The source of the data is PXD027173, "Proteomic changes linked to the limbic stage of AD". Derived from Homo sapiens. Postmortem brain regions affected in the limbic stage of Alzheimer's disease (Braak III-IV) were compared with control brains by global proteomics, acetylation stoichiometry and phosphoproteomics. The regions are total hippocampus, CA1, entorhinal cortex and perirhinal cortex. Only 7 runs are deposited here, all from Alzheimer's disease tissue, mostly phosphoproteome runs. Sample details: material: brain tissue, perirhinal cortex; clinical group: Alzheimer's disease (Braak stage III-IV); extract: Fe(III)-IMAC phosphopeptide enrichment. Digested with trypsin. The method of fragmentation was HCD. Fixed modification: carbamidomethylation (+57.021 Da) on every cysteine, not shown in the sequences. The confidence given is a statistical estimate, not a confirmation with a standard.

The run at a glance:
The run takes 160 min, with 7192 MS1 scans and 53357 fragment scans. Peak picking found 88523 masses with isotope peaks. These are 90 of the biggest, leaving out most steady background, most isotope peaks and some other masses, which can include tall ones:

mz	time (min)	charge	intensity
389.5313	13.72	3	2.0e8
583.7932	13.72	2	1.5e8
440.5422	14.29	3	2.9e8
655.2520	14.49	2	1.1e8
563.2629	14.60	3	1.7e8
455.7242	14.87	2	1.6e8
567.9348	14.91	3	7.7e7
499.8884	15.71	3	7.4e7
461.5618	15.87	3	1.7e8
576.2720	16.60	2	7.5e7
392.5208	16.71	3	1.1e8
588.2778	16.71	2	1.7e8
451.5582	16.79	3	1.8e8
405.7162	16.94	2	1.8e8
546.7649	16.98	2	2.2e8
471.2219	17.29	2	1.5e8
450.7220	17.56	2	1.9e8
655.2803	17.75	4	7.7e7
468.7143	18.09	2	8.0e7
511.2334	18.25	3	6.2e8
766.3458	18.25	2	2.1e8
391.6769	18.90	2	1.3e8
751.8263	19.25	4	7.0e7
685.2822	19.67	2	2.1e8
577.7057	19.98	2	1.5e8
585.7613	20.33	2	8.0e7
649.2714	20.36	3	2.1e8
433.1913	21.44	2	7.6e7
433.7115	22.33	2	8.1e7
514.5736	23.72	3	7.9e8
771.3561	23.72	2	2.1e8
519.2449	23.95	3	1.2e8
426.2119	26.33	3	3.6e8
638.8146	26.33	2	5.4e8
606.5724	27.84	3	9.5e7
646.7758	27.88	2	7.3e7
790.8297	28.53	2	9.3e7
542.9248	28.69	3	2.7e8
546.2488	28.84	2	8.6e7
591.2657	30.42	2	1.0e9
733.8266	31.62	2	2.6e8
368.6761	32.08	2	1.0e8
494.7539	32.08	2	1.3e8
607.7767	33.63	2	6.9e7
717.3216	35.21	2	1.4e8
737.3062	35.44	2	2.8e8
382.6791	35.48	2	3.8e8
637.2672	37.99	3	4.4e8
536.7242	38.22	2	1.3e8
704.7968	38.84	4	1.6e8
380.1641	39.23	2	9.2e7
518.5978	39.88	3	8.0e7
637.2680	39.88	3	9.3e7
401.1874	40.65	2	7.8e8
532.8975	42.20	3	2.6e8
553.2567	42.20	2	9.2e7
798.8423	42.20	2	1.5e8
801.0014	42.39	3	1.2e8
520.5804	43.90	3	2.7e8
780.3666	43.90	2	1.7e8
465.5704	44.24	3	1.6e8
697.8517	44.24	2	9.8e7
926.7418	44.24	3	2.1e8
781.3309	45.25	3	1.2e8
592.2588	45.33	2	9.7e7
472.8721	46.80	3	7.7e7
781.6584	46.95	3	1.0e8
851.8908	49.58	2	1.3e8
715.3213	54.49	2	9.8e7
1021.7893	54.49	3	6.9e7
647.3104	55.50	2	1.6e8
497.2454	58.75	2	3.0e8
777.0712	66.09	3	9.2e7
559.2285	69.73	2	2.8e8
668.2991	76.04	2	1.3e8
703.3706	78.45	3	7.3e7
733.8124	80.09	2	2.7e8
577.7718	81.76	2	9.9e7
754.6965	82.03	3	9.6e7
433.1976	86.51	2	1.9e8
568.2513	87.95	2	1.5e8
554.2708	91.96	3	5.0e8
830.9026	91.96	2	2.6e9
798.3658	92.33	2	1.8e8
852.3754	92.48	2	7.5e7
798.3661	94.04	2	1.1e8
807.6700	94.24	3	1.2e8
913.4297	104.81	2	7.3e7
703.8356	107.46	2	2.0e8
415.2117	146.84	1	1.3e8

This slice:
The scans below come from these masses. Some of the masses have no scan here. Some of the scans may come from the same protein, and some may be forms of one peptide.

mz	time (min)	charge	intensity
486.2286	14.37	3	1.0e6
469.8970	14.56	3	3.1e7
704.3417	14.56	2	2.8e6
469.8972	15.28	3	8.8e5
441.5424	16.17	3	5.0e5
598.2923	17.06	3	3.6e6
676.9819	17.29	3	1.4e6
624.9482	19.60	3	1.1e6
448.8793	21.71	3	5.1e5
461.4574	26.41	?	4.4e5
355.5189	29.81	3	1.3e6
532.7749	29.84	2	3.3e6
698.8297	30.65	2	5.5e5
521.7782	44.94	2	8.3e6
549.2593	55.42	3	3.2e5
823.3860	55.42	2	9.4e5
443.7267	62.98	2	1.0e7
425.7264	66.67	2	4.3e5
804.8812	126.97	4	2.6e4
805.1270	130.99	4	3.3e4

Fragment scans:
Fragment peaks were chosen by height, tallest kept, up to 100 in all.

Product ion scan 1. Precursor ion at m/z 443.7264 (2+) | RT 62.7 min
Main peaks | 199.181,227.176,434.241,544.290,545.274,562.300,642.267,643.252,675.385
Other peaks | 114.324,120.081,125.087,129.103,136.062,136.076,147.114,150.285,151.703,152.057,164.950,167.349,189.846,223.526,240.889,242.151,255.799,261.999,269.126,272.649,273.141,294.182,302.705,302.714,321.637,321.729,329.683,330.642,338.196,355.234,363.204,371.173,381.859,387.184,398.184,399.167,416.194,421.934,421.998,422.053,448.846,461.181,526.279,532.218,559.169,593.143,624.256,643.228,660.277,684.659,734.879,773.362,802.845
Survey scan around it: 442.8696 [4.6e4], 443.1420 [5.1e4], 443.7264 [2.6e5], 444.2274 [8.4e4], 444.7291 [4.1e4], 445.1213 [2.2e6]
Candidates:
#1 LLQAS[Phospho]FK (prob. 99%)
From: Microtubule-associated protein RP/EB family member 2 (MAPRE2, Q15555)
Peaks accounted for:
m/z 120.081: imm. F
m/z 129.103: y1-H2O
m/z 147.114: y1
m/z 199.181: a2
m/z 227.176: b2
m/z 242.151: int(LQ)
m/z 294.182: y2
m/z 321.637: y5-H2O^2+
m/z 330.642: y5^2+
m/z 338.196: y6-H3PO4^2+
m/z 355.234: b3
m/z 363.204: y3-H3PO4
m/z 387.184: y6^2+
m/z 434.241: y4-H3PO4
m/z 461.181: y3
m/z 532.218: y4
m/z 562.300: y5-H3PO4
m/z 642.267: y5-H2O
m/z 643.252: y5-NH3
m/z 660.277: y5
m/z 675.385: y6-H3PO4
m/z 773.362: y6

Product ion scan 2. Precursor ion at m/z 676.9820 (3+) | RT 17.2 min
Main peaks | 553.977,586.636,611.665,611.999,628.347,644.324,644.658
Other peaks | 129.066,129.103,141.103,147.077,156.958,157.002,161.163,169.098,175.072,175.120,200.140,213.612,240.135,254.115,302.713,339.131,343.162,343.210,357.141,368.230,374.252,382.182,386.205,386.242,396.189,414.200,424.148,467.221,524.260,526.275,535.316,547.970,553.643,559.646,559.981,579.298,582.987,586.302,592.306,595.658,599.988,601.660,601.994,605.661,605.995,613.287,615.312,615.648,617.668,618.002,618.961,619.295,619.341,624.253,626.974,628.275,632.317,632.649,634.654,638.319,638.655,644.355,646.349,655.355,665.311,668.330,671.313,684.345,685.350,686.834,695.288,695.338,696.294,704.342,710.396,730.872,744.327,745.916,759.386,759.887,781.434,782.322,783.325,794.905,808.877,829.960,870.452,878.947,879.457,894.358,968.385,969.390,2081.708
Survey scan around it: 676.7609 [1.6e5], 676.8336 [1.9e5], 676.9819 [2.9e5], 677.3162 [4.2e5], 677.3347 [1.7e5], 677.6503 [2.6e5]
Candidates:
#1 SSPAAKPGSTPS[Phospho]RPSS[Phospho]AKR (prob. 30%)
#2 SSPAAKPGSTPS[Phospho]RPS[Phospho]SAKR (prob. 25%)
#3 SSPAAKPGSTPSRPS[Phospho]S[Phospho]AKR (prob. 15%)
#4 none of these (prob. 30%)
Same sequence; the site is what is uncertain.
From: Microtubule-associated protein RP/EB family member 2 (MAPRE2, Q15555), if the peptide is right
Peaks accounted for (first sequence):
m/z 147.077: a2
m/z 175.072: b2
m/z 175.120: y1
m/z 254.115: b3-H2O
m/z 343.162: b4
m/z 374.252: y3
m/z 386.205: a5
m/z 396.189: b5-H2O
m/z 414.200: b5
m/z 524.260: y9-H3PO4^2+
m/z 618.961: y17^3+
m/z 619.295: y17^3+ M+1
m/z 644.324: parent-H3PO4^3+
m/z 644.658: parent-H3PO4^3+ M+1
m/z 671.313: parent-NH3^3+
m/z 695.338: y13-H3PO4^2+
m/z 744.327: y13^2+
m/z 759.386: y14-H3PO4^2+
m/z 759.887: y14-H3PO4^2+ M+1
m/z 794.905: y15-H3PO4^2+
m/z 878.947: y17-H3PO4^2+
m/z 879.457: y17-H3PO4^2+ M+1

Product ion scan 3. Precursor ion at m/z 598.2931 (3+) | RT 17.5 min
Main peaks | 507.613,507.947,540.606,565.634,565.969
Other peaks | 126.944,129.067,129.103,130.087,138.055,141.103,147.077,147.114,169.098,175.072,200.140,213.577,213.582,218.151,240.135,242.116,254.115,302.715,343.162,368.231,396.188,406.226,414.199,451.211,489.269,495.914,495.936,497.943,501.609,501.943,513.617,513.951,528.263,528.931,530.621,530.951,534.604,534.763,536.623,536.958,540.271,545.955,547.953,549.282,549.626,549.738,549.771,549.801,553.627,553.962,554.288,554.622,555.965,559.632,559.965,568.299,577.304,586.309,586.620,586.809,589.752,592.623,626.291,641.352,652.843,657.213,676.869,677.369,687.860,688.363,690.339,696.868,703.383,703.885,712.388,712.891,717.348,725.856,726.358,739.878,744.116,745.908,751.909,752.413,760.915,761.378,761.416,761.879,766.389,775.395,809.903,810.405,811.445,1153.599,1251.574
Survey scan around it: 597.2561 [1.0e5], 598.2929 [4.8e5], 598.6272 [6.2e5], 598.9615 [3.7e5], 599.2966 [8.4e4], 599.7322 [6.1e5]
Candidates:
#1 SSPAAKPGSTPS[Phospho]RPSSAK (prob. 80%)
#2 SSPAAKPGSTPSRPSS[Phospho]AK (prob. 5%)
#3 SSPAAKPGSTPSRPS[Phospho]SAK (prob. 5%)
Same sequence; the site is what is uncertain.
From: Microtubule-associated protein RP/EB family member 2 (MAPRE2, Q15555)
Peaks accounted for (first sequence):
m/z 129.103: y1-H2O
m/z 130.087: y1-NH3
m/z 147.077: a2
m/z 147.114: y1
m/z 175.072: b2
m/z 200.140: y2-H2O
m/z 218.151: y2
m/z 240.135: int(PAA)
m/z 242.116: int(PGS)
m/z 254.115: b3-H2O
m/z 343.162: b4
m/z 368.231: int(PAAK)
m/z 396.188: b5-H2O
m/z 406.226: y8-H3PO4^2+
m/z 414.199: b5
m/z 489.269: y5
m/z 540.271: y16^3+
m/z 540.606: y16^3+ M+1
m/z 565.634: parent-H3PO4^3+
m/z 565.969: parent-H3PO4^3+ M+1
m/z 577.304: y12-H3PO4^2+
m/z 592.623: parent-NH3^3+
m/z 626.291: y12^2+
m/z 641.352: y13-H3PO4^2+
m/z 676.869: y14-H3PO4^2+
m/z 677.369: y14-H3PO4^2+ M+1
m/z 690.339: y13^2+
m/z 712.388: y15-H3PO4^2+
m/z 712.891: y15-H3PO4^2+ M+1
m/z 717.348: y14-NH3^2+
m/z 725.856: y14^2+
m/z 726.358: y14^2+ M+1
m/z 760.915: y16-H3PO4^2+
m/z 761.378: y15^2+
m/z 761.416: y16-H3PO4^2+ M+1
m/z 761.879: y15^2+ M+1
m/z 809.903: y16^2+
m/z 810.405: y16^2+ M+1
m/z 811.445: y8-H3PO4
m/z 1153.599: y12-H3PO4
m/z 1251.574: y12

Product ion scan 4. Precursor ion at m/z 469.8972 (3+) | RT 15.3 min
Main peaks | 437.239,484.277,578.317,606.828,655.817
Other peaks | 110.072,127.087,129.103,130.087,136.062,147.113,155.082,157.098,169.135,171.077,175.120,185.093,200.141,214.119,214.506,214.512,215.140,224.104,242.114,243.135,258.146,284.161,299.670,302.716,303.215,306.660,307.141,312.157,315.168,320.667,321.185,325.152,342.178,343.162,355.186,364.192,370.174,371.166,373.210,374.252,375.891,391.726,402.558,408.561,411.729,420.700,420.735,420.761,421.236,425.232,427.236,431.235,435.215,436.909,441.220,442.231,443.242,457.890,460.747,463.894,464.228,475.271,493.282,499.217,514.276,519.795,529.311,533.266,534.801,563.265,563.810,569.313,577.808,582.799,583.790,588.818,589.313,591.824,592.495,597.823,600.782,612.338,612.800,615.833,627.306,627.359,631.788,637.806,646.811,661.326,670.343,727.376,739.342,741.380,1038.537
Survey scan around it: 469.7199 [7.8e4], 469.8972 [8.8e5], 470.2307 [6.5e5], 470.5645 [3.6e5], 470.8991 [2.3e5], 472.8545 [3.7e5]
Candidates:
#1 PGSTPSRPSS[Phospho]AKR (prob. 50%)
#2 PGSTPSRPS[Phospho]SAKR (prob. 45%)
Same sequence; the site is what is uncertain.
From: Microtubule-associated protein RP/EB family member 2 (MAPRE2, Q15555)
Peaks accounted for (first sequence):
m/z 127.087: a2
m/z 155.082: b2
m/z 157.098: int(PS-CO)
m/z 175.120: y1
m/z 185.093: int(PS)
m/z 200.141: int(AK)
m/z 214.119: a3
m/z 224.104: b3-H2O
m/z 242.114: b3
m/z 303.215: y2
m/z 315.168: a4
m/z 325.152: b4-H2O
m/z 342.178: b7^2+
m/z 343.162: b4
m/z 374.252: y3
m/z 437.239: parent-H3PO4^3+
m/z 441.220: y7^2+
m/z 463.894: parent-H2O^3+
m/z 464.228: parent-H2O^3+ M+1
m/z 484.277: y9-H3PO4^2+
m/z 533.266: y9^2+
m/z 534.801: y10-H3PO4^2+
m/z 578.317: y11-H3PO4^2+
m/z 583.790: y10^2+
m/z 606.828: y12-H3PO4^2+
m/z 627.306: y11^2+
m/z 627.359: y6-H3PO4
m/z 646.811: y12-H2O^2+
m/z 655.817: y12^2+

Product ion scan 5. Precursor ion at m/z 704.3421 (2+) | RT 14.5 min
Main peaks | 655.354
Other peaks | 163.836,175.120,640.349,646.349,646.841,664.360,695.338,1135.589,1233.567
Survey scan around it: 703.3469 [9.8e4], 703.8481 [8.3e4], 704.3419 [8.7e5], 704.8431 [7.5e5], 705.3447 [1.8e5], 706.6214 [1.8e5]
Candidates:
#1 PGST[Phospho]PSRPSSAKR (prob. 10%)
#2 PGSTPSRPSS[Phospho]AKR (prob. 10%)
#3 PGS[Phospho]TPSRPSSAKR (prob. 10%)
#4 PGSTPSRPS[Phospho]SAKR (prob. 10%)
#5 none of these (prob. 60%)
Same sequence; the site is what is uncertain.
From: Microtubule-associated protein RP/EB family member 2 (MAPRE2, Q15555), if the peptide is right
Peaks accounted for (first sequence):
m/z 175.120: y1
m/z 655.354: parent-H3PO4^2+
m/z 695.338: parent-H2O^2+
m/z 1135.589: b12-H3PO4
m/z 1233.567: b12

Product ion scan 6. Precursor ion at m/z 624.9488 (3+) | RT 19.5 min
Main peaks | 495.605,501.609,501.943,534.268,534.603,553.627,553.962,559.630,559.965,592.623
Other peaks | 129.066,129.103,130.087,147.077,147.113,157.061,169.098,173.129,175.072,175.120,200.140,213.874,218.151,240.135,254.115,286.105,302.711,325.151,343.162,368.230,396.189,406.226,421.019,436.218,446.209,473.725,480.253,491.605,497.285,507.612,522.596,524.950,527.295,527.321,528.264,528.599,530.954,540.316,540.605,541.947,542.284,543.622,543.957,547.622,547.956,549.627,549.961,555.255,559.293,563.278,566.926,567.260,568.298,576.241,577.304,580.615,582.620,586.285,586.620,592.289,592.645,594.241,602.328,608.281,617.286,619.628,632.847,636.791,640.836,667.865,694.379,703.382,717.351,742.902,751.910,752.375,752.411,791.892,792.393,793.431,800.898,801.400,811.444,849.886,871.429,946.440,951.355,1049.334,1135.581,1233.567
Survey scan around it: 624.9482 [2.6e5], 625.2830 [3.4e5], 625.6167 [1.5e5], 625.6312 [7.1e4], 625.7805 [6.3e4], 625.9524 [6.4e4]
Candidates:
#1 SSPAAKPGST[Phospho]PS[Phospho]RPSSAK (prob. 25%)
#2 SSPAAKPGST[Phospho]PSRPSS[Phospho]AK (prob. 20%)
#3 SSPAAKPGST[Phospho]PSRPS[Phospho]SAK (prob. 15%)
#4 SSPAAKPGS[Phospho]TPS[Phospho]RPSSAK (prob. 5%)
#5 none of these (prob. 35%)
Same sequence; the site is what is uncertain.
From: Microtubule-associated protein RP/EB family member 2 (MAPRE2, Q15555), if the peptide is right
Peaks accounted for (first sequence):
m/z 129.103: y1-H2O
m/z 130.087: y1-NH3
m/z 147.077: a2
m/z 147.113: y1
m/z 157.061: b2-H2O
m/z 175.072: b2
m/z 200.140: y2-H2O
m/z 218.151: y2
m/z 254.115: b3-H2O
m/z 325.151: b4-H2O
m/z 343.162: b4
m/z 396.189: b5-H2O
m/z 406.226: y8-H3PO4^2+
m/z 446.209: y8-H2O^2+
m/z 566.926: y16^3+
m/z 567.260: y16^3+ M+1
m/z 592.289: parent-H3PO4^3+
m/z 592.623: parent-H3PO4^3+ M+1
m/z 617.286: y12-H3PO4^2+
m/z 752.375: y15-H3PO4^2+
m/z 800.898: y16-H3PO4^2+
m/z 801.400: y16-H3PO4^2+ M+1
m/z 811.444: y8-H3PO4
m/z 849.886: y16^2+
m/z 1233.567: y12-H3PO4

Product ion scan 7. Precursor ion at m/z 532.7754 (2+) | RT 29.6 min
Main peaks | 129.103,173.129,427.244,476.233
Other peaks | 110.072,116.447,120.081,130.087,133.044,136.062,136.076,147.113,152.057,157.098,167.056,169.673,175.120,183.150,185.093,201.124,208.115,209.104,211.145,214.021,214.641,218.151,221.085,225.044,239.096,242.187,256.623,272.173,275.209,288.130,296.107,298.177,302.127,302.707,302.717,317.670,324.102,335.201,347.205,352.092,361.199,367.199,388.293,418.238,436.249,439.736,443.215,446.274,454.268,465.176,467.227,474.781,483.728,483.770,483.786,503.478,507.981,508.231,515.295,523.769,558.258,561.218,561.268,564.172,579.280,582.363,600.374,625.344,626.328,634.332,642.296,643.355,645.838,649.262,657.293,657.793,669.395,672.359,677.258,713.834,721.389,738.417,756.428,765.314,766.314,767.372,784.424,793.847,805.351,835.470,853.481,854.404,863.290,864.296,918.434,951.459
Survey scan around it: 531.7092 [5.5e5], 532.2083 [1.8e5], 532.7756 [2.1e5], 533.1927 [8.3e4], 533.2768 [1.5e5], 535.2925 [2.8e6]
Candidates:
#1 IPSS[Phospho]PDLKK (prob. 99%)
From: Potassium voltage-gated channel subfamily A member 2 (KCNA2, P16389)
Peaks accounted for:
m/z 129.103: y1-H2O
m/z 130.087: y1-NH3
m/z 147.113: y1
m/z 157.098: int(PS-CO)
m/z 183.150: a2
m/z 185.093: int(PS)
m/z 211.145: b2
m/z 242.187: int(LK)
m/z 275.209: y2
m/z 298.177: b3
m/z 335.201: y6-H3PO4^2+
m/z 352.092: int(PSS[Phospho])
m/z 367.199: b4-H3PO4
m/z 388.293: y3
m/z 427.244: y8-H3PO4^2+
m/z 454.268: int(PDLK)
m/z 465.176: b4
m/z 467.227: y8-H2O^2+
m/z 476.233: y8^2+
m/z 483.786: parent-H3PO4^2+
m/z 523.769: parent-H2O^2+
m/z 564.172: int(PSS[Phospho]PD)
m/z 579.280: b6-H3PO4
m/z 582.363: y5-H2O
m/z 600.374: y5
m/z 649.262: a6
m/z 669.395: y6-H3PO4
m/z 677.258: b6
m/z 756.428: y7-H3PO4
m/z 767.372: y6
m/z 853.481: y8-H3PO4
m/z 854.404: y7
m/z 918.434: b8
m/z 951.459: y8

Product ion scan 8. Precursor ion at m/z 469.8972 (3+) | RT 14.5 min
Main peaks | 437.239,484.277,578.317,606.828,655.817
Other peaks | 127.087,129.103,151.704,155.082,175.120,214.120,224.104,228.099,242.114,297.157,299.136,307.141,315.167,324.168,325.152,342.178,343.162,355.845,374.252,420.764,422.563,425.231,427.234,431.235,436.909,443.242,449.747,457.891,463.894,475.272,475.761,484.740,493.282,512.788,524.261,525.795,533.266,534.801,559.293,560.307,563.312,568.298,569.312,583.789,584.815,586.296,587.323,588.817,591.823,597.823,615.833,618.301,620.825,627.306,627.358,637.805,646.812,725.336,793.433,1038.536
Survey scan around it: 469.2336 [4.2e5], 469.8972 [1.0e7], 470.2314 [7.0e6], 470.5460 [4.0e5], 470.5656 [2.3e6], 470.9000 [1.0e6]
Candidates:
#1 PGSTPSRPSS[Phospho]AKR (prob. 60%)
#2 PGSTPSRPS[Phospho]SAKR (prob. 40%)
Same sequence; the site is what is uncertain.
From: Microtubule-associated protein RP/EB family member 2 (MAPRE2, Q15555)
Peaks accounted for (first sequence):
m/z 127.087: a2
m/z 155.082: b2
m/z 175.120: y1
m/z 214.120: a3
m/z 224.104: b3-H2O
m/z 242.114: b3
m/z 315.167: a4
m/z 325.152: b4-H2O
m/z 342.178: b7^2+
m/z 343.162: b4
m/z 374.252: y3
m/z 437.239: parent-H3PO4^3+
m/z 463.894: parent-H2O^3+
m/z 484.277: y9-H3PO4^2+
m/z 484.740: y8^2+
m/z 524.261: y9-H2O^2+
m/z 533.266: y9^2+
m/z 534.801: y10-H3PO4^2+
m/z 568.298: b12-H3PO4^2+
m/z 578.317: y11-H3PO4^2+
m/z 583.789: y10^2+
m/z 606.828: y12-H3PO4^2+
m/z 618.301: y11-H2O^2+
m/z 627.306: y11^2+
m/z 627.358: y6-H3PO4
m/z 646.812: y12-H2O^2+
m/z 655.817: y12^2+
m/z 725.336: y6

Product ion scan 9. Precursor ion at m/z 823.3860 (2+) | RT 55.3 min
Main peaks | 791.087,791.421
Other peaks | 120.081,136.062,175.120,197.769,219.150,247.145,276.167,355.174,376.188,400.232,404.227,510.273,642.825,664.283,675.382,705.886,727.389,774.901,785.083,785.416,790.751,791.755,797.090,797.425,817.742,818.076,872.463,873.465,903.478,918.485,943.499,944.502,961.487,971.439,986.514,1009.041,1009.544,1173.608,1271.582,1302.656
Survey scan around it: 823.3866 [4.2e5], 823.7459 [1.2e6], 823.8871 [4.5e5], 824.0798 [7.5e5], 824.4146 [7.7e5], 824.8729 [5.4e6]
Candidates:
#1 FVETQAS[Phospho]QGTLQTR (prob. 85%)
#2 none of these (prob. 15%)
From: DNA-dependent protein kinase catalytic subunit (PRKDC, P78527)
Peaks accounted for:
m/z 120.081: imm. F
m/z 175.120: y1
m/z 219.150: a2
m/z 247.145: b2
m/z 276.167: y2
m/z 376.188: b3
m/z 404.227: y3
m/z 675.382: y6
m/z 872.463: y8-H3PO4
m/z 873.465: y8-H3PO4 M+1
m/z 943.499: y9-H3PO4

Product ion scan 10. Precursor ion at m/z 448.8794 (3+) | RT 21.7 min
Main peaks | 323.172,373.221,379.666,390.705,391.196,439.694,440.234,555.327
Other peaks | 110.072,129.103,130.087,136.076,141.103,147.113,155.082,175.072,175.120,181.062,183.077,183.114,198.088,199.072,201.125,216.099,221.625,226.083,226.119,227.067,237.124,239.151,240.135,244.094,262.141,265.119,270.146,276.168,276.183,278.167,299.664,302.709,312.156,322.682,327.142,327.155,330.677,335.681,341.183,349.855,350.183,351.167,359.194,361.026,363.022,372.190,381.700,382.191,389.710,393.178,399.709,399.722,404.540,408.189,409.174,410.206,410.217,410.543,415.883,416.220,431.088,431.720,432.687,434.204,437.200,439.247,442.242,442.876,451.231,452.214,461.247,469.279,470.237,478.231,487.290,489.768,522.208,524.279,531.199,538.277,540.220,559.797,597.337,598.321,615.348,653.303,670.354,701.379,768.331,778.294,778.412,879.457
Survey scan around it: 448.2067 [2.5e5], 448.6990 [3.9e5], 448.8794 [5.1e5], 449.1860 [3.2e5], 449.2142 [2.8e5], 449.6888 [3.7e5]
Candidates:
#1 QAS[Phospho]VTYQKPDK (prob. 99%)
From: Syndecan-3 (SDC3, O75056)
Peaks accounted for:
m/z 129.103: y1-H2O
m/z 130.087: y1-NH3
m/z 136.076: imm. Y
m/z 147.113: y1
m/z 183.077: b2-NH3
m/z 262.141: y2
m/z 299.664: y5-NH3^2+
m/z 341.183: y3-H2O
m/z 359.194: y3
m/z 389.710: y6^2+
m/z 393.178: int(TYQ)
m/z 416.220: parent-H3PO4^3+
m/z 431.720: y7-NH3^2+
m/z 440.234: y7^2+
m/z 442.876: parent-H2O^3+
m/z 469.279: y4-H2O
m/z 487.290: y4
m/z 489.768: y8^2+
m/z 524.279: y9-H3PO4^2+
m/z 559.797: y10-H3PO4^2+
m/z 597.337: y5-H2O
m/z 598.321: y5-NH3
m/z 615.348: y5
m/z 778.412: y6
m/z 879.457: y7

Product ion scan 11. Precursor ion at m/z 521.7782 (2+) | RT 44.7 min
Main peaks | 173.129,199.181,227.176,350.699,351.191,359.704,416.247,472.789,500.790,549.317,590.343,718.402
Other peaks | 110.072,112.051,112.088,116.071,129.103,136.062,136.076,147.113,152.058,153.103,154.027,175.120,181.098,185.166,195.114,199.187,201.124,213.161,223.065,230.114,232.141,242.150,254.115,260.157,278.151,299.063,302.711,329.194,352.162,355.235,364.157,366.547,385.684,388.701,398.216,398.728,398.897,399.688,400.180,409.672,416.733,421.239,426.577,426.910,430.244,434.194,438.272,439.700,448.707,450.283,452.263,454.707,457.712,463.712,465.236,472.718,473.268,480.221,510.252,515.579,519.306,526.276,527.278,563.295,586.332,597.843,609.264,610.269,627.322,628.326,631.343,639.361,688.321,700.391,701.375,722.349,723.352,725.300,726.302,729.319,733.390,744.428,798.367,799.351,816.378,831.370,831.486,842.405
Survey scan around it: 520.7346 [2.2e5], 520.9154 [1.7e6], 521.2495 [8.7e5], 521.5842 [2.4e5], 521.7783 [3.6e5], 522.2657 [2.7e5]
Compared with scan 1, this peptide measures about 156.10 Da heavier. Shared peaks include that scan's b2 and b3. Moved by the same mass, divided by the ion's charge: scan 1's y2 to 450.283 (y3 here), y4 to 688.321 (y5 here), y5 to 816.378 (y6 here), y6^2+ to 465.236 (y7^2+ here).
Candidates:
#1 LLQAS[Phospho]FKR (prob. 99%)
From: Microtubule-associated protein RP/EB family member 2 (MAPRE2, Q15555)
Peaks accounted for:
m/z 112.088: imm. R-NH3
m/z 175.120: y1
m/z 199.181: a2
m/z 227.176: b2
m/z 242.150: int(LQ)
m/z 260.157: y4-H3PO4^2+
m/z 355.235: b3
m/z 359.704: y6-H3PO4^2+
m/z 399.688: y6-H2O^2+
m/z 400.180: y6-NH3^2+
m/z 416.247: y7-H3PO4^2+
m/z 450.283: y3
m/z 465.236: y7^2+
m/z 472.789: parent-H3PO4^2+
m/z 519.306: y4-H3PO4
m/z 590.343: y5-H3PO4
m/z 688.321: y5
m/z 718.402: y6-H3PO4
m/z 798.367: y6-H2O
m/z 799.351: y6-NH3
m/z 816.378: y6
m/z 831.486: y7-H3PO4

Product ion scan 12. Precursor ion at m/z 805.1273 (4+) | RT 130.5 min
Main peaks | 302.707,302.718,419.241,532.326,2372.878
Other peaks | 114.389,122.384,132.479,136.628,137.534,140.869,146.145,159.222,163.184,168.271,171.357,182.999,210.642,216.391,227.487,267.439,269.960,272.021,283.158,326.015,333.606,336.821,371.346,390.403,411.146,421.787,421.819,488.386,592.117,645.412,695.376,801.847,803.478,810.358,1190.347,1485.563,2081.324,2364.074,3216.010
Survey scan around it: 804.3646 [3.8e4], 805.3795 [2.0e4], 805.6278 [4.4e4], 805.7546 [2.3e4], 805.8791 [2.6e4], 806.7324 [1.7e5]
Candidates:
#1 PGPTQTLS[Phospho]PN[Deamidated]GENNNDIIQDNNGTIIPFR (prob. 35%)
#2 PGPTQTLS[Phospho]PNGEN[Deamidated]NNDIIQDNNGTIIPFR (prob. 5%)
#3 PGPTQTLS[Phospho]PNGENN[Deamidated]NDIIQDNNGTIIPFR (prob. 5%)
#4 PGPTQTLS[Phospho]PNGENNNDIIQDNN[Deamidated]GTIIPFR (prob. 5%)
#5 none of these (prob. 50%)
From: Microtubule-associated protein RP/EB family member 2 (MAPRE2, Q15555), if the peptide is right
Peaks accounted for (first sequence):
m/z 419.241: y3
m/z 532.326: y4
m/z 645.412: y5
m/z 695.376: b7
m/z 803.478: y7

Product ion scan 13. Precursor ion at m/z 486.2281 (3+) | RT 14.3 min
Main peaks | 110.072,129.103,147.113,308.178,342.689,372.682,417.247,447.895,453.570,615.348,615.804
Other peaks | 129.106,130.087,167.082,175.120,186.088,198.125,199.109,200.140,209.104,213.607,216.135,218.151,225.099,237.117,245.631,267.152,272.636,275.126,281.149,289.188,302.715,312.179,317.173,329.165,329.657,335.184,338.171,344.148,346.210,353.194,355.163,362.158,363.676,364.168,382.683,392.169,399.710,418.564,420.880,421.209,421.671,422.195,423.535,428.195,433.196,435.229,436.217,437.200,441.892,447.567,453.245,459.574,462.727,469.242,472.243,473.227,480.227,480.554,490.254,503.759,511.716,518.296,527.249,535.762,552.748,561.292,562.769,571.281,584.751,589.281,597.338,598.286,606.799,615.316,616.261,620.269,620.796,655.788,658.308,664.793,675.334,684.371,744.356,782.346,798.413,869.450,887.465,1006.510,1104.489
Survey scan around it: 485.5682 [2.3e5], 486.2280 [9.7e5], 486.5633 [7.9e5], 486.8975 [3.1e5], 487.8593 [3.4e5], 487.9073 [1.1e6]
Candidates:
#1 KSHHANS[Phospho]PTAGAAK (prob. 99%)
From: Microtubule-associated protein RP/EB family member 2 (MAPRE2, Q15555)
Peaks accounted for:
m/z 110.072: imm. H
m/z 129.103: y1-H2O
m/z 130.087: y1-NH3
m/z 147.113: y1
m/z 186.088: int(AN)
m/z 198.125: b2-H2O
m/z 199.109: b2-NH3
m/z 200.140: y2-H2O
m/z 209.104: int(HA)
m/z 216.135: b2
m/z 218.151: y2
m/z 225.099: int(SH)
m/z 237.117: b4-NH3^2+
m/z 245.631: b4^2+
m/z 272.636: b5-NH3^2+
m/z 275.126: int(HH)
m/z 281.149: b5^2+
m/z 289.188: y3
m/z 308.178: y7^2+
m/z 329.165: b6-H2O^2+
m/z 329.657: b6-NH3^2+
m/z 335.184: b3-H2O
m/z 338.171: b6^2+
m/z 342.689: y8-H3PO4^2+
m/z 344.148: int(SHH-H2O)
m/z 346.210: y4
m/z 353.194: b3
m/z 362.158: int(SHH)
m/z 372.682: b7-H3PO4^2+
m/z 399.710: y9-H3PO4^2+
m/z 417.247: y5
m/z 421.209: b8-H3PO4^2+
m/z 421.671: b7^2+
m/z 433.196: int(SHHA)
m/z 435.229: y10-H3PO4^2+
m/z 453.570: parent-H3PO4^3+
m/z 469.242: int(PTAGAA)
m/z 472.243: b4-H2O
m/z 473.227: b4-NH3
m/z 480.227: parent-H2O^3+
m/z 480.554: parent-NH3^3+
m/z 490.254: b4
m/z 503.759: y11-H3PO4^2+
m/z 511.716: b9-H2O^2+
m/z 518.296: y6
m/z 535.762: b11-H3PO4^2+
m/z 552.748: y11^2+
m/z 561.292: b5
m/z 571.281: b12-H3PO4^2+
m/z 584.751: b11^2+
m/z 597.338: y7-H2O
m/z 606.799: b13-H3PO4^2+
m/z 615.348: y7
m/z 615.804: y13-H3PO4^2+
m/z 620.269: b12^2+
m/z 655.788: b13^2+
m/z 658.308: b6-NH3
m/z 664.793: y13^2+
m/z 675.334: b6
m/z 684.371: y8-H3PO4
m/z 744.356: b7-H3PO4
m/z 782.346: y8
m/z 798.413: y9-H3PO4
m/z 869.450: y10-H3PO4
m/z 1006.510: y11-H3PO4
m/z 1104.489: y11

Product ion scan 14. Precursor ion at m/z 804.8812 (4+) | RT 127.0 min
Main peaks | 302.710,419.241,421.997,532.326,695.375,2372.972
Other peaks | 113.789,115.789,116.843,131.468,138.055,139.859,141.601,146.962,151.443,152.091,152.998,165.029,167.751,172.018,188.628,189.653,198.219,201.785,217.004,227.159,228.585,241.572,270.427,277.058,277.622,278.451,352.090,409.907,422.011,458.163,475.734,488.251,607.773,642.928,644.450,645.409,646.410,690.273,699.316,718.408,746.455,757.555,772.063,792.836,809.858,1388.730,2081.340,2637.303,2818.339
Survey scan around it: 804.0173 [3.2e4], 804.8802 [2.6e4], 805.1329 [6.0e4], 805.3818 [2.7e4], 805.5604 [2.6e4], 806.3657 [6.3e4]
Candidates:
#1 PGPTQTLS[Phospho]PNGENNNDIIQDNNGTIIPFR (prob. 60%)
#2 none of these (prob. 40%)
From: Microtubule-associated protein RP/EB family member 2 (MAPRE2, Q15555), if the peptide is right
Peaks accounted for:
m/z 419.241: y3
m/z 458.163: int(NNND)
m/z 532.326: y4
m/z 645.409: y5
m/z 695.375: b7
m/z 746.455: y6

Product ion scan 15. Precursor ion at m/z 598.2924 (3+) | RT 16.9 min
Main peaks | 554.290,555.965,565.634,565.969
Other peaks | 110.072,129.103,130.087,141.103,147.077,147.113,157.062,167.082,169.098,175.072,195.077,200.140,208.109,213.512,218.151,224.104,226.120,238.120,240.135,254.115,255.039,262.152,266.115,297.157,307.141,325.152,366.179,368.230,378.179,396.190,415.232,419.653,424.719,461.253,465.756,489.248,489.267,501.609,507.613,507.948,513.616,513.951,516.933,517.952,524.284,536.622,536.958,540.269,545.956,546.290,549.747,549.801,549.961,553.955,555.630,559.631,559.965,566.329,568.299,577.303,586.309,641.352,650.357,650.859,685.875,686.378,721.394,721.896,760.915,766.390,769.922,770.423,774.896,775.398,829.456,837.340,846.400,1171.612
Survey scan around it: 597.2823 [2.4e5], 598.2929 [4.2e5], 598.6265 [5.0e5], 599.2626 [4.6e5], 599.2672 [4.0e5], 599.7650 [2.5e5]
Candidates:
#1 SS[Phospho]PAAKPGSTPSRPSSAK (prob. 75%)
#2 S[Phospho]SPAAKPGSTPSRPSSAK (prob. 20%)
Same sequence; the site is what is uncertain.
From: Microtubule-associated protein RP/EB family member 2 (MAPRE2, Q15555)
Peaks accounted for (first sequence):
m/z 129.103: y1-H2O
m/z 130.087: y1-NH3
m/z 147.113: y1
m/z 157.062: b2-H3PO4
m/z 200.140: y2-H2O
m/z 218.151: y2
m/z 240.135: int(PAA)
m/z 254.115: b3-H3PO4
m/z 255.039: b2
m/z 325.152: b4-H3PO4
m/z 368.230: int(PAAK)
m/z 396.190: b5-H3PO4
m/z 415.232: y8^2+
m/z 465.756: y9^2+
m/z 489.267: y5
m/z 513.616: y16^3+
m/z 513.951: y16^3+ M+1
m/z 524.284: b6-H3PO4
m/z 565.634: parent-H3PO4^3+
m/z 577.303: y12-H2O^2+
m/z 586.309: y12^2+
m/z 641.352: y13-H2O^2+
m/z 650.357: y13^2+
m/z 650.859: y13^2+ M+1
m/z 685.875: y14^2+
m/z 686.378: y14^2+ M+1
m/z 721.394: y15^2+
m/z 721.896: y15^2+ M+1
m/z 760.915: y16-H2O^2+
m/z 769.922: y16^2+
m/z 770.423: y16^2+ M+1
m/z 774.896: b17-H3PO4^2+
m/z 829.456: y8
m/z 1171.612: y12

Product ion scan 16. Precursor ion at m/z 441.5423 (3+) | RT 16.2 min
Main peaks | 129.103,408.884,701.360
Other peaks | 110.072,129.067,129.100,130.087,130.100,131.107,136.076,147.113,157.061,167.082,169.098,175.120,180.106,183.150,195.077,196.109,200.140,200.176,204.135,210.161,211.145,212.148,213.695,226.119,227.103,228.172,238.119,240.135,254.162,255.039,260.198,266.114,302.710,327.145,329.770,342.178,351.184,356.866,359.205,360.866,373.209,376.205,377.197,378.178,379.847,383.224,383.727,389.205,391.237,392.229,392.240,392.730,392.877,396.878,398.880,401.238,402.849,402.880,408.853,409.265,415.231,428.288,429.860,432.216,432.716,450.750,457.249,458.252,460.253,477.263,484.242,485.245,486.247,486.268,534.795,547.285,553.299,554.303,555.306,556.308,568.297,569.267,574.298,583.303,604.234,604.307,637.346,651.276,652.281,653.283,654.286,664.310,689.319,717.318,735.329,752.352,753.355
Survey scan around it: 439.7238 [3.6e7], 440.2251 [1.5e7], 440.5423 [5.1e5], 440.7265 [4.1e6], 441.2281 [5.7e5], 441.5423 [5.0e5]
Candidates:
#1 SS[Phospho]PAAKPGSTPSR (prob. 75%)
#2 S[Phospho]SPAAKPGSTPSR (prob. 20%)
Same sequence; the site is what is uncertain.
From: Microtubule-associated protein RP/EB family member 2 (MAPRE2, Q15555)
Peaks accounted for (first sequence):
m/z 157.061: b2-H3PO4
m/z 175.120: y1
m/z 180.106: y3^2+
m/z 240.135: int(PAA)
m/z 255.039: b2
m/z 342.178: y3-NH3
m/z 351.184: y7^2+
m/z 356.866: y11^3+
m/z 359.205: y3
m/z 408.884: parent-H3PO4^3+
m/z 415.231: y8^2+
m/z 450.750: y9^2+
m/z 460.253: y4
m/z 477.263: y10-H2O^2+
m/z 486.268: y10^2+
m/z 534.795: y11^2+
m/z 547.285: y5
m/z 604.307: y6
m/z 701.360: y7

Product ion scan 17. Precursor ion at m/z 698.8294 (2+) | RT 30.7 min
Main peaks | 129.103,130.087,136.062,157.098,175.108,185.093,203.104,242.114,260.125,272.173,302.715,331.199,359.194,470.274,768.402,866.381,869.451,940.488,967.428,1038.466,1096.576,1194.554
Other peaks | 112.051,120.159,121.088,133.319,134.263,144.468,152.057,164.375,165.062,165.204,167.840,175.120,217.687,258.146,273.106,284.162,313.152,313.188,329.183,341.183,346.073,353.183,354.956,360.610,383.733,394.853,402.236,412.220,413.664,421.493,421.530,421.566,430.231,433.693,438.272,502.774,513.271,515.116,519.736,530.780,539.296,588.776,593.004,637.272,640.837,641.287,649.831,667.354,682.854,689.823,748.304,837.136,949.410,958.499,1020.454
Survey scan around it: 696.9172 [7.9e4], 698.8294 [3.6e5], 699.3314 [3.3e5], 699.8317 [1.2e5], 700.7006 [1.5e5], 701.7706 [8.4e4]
Candidates:
#1 TTGVATTQS[Phospho]PTPR (prob. 98%)
From: LIM domain only protein 7 (LMO7, Q8WWI1)
Peaks accounted for:
m/z 129.103: int(GV-CO)
m/z 157.098: int(GV)
m/z 175.108: a2
m/z 175.120: y1
m/z 185.093: b2-H2O
m/z 203.104: b2
m/z 242.114: b3-H2O
m/z 258.146: int(TGV)
m/z 260.125: b3
m/z 272.173: y2
m/z 329.183: int(TGVA)
m/z 331.199: a4
m/z 341.183: b4-H2O
m/z 359.194: b4
m/z 402.236: a5
m/z 412.220: b5-H2O
m/z 430.231: b5
m/z 433.693: y7^2+
m/z 470.274: y4
m/z 513.271: b6-H2O
m/z 519.736: y9^2+
m/z 539.296: y5-H3PO4
m/z 588.776: y11-H2O^2+
m/z 637.272: y5
m/z 667.354: y6-H3PO4
m/z 689.823: parent-H2O^2+
m/z 748.304: y6-NH3
m/z 768.402: y7-H3PO4
m/z 866.381: y7
m/z 869.451: y8-H3PO4
m/z 940.488: y9-H3PO4
m/z 949.410: y8-H2O
m/z 967.428: y8
m/z 1020.454: y9-H2O
m/z 1038.466: y9
m/z 1096.576: y11-H3PO4
m/z 1194.554: y11

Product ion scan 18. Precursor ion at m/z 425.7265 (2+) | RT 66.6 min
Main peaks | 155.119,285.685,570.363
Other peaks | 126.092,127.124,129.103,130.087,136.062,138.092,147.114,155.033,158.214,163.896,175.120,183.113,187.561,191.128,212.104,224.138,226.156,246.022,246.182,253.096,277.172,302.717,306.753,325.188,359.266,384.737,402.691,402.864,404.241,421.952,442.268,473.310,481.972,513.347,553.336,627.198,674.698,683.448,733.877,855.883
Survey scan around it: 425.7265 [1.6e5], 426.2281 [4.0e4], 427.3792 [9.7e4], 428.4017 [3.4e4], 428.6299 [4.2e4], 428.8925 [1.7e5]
Candidates:
#1 S[Phospho]IPNIVK (prob. 95%)
From: LIM domain only protein 7 (LMO7, Q8WWI1) (or a close relative)
Peaks accounted for:
m/z 129.103: y1-H2O
m/z 130.087: y1-NH3
m/z 147.114: y1
m/z 183.113: b2-H3PO4
m/z 212.104: int(PN)
m/z 246.182: y2
m/z 253.096: a2
m/z 277.172: y5-NH3^2+
m/z 285.685: y5^2+
m/z 325.188: int(IPN)
m/z 359.266: y3
m/z 473.310: y4
m/z 553.336: y5-NH3
m/z 570.363: y5
m/z 683.448: y6

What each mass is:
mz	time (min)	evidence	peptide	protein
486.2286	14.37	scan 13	KSHHANS[Phospho]PTAGAAK	MAPRE2
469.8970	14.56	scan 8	PGSTPSRPSS[Phospho]AKR (site uncertain)	MAPRE2
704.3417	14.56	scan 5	PGST[Phospho]PSRPSSAKR (only a guess)	MAPRE2, if the peptide is right
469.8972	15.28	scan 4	PGSTPSRPSS[Phospho]AKR (site uncertain)	MAPRE2
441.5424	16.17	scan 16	SS[Phospho]PAAKPGSTPSR (site uncertain)	MAPRE2
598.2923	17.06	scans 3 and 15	SSPAAKPGSTPS[Phospho]RPSSAK (site uncertain)	MAPRE2
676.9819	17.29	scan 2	SSPAAKPGSTPS[Phospho]RPSS[Phospho]AKR (only a guess)	MAPRE2, if the peptide is right
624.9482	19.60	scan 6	SSPAAKPGST[Phospho]PS[Phospho]RPSSAK (only a guess)	MAPRE2, if the peptide is right
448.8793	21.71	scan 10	QAS[Phospho]VTYQKPDK	SDC3
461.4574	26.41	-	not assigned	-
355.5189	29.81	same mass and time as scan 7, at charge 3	IPSS[Phospho]PDLKK	KCNA2
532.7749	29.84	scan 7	IPSS[Phospho]PDLKK	KCNA2
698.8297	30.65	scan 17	TTGVATTQS[Phospho]PTPR	LMO7
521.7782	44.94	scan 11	LLQAS[Phospho]FKR	MAPRE2
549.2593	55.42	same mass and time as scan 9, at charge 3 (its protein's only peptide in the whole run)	FVETQAS[Phospho]QGTLQTR	PRKDC (rests on one peptide)
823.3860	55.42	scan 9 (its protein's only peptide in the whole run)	FVETQAS[Phospho]QGTLQTR	PRKDC (rests on one peptide)
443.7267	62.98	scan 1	LLQAS[Phospho]FK	MAPRE2
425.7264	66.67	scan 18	S[Phospho]IPNIVK	LMO7 (or a close relative)
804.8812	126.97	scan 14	PGPTQTLS[Phospho]PNGENNNDIIQDNNGTIIPFR (uncertain)	MAPRE2, if the peptide is right
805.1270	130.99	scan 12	PGPTQTLS[Phospho]PN[Deamidated]GENNNDIIQDNNGTIIPFR (only a guess)	MAPRE2, if the peptide is right

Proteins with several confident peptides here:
- Scans 1, 3, 4, 8, 11, 13, 15 and 16: 6 peptides of Microtubule-associated protein RP/EB family member 2 (MAPRE2, Q15555). These scans cover residues 120-127 and 194-226 of its 327 residues. Scans 2, 5, 6, 12 and 14 may belong here too.
- Scans 17 and 18: 2 peptides of LIM domain only protein 7 (LMO7, Q8WWI1). These scans cover residues 392-398 and 1578-1590 of its 1683 residues. 1 of the peptides could also come from a close relative.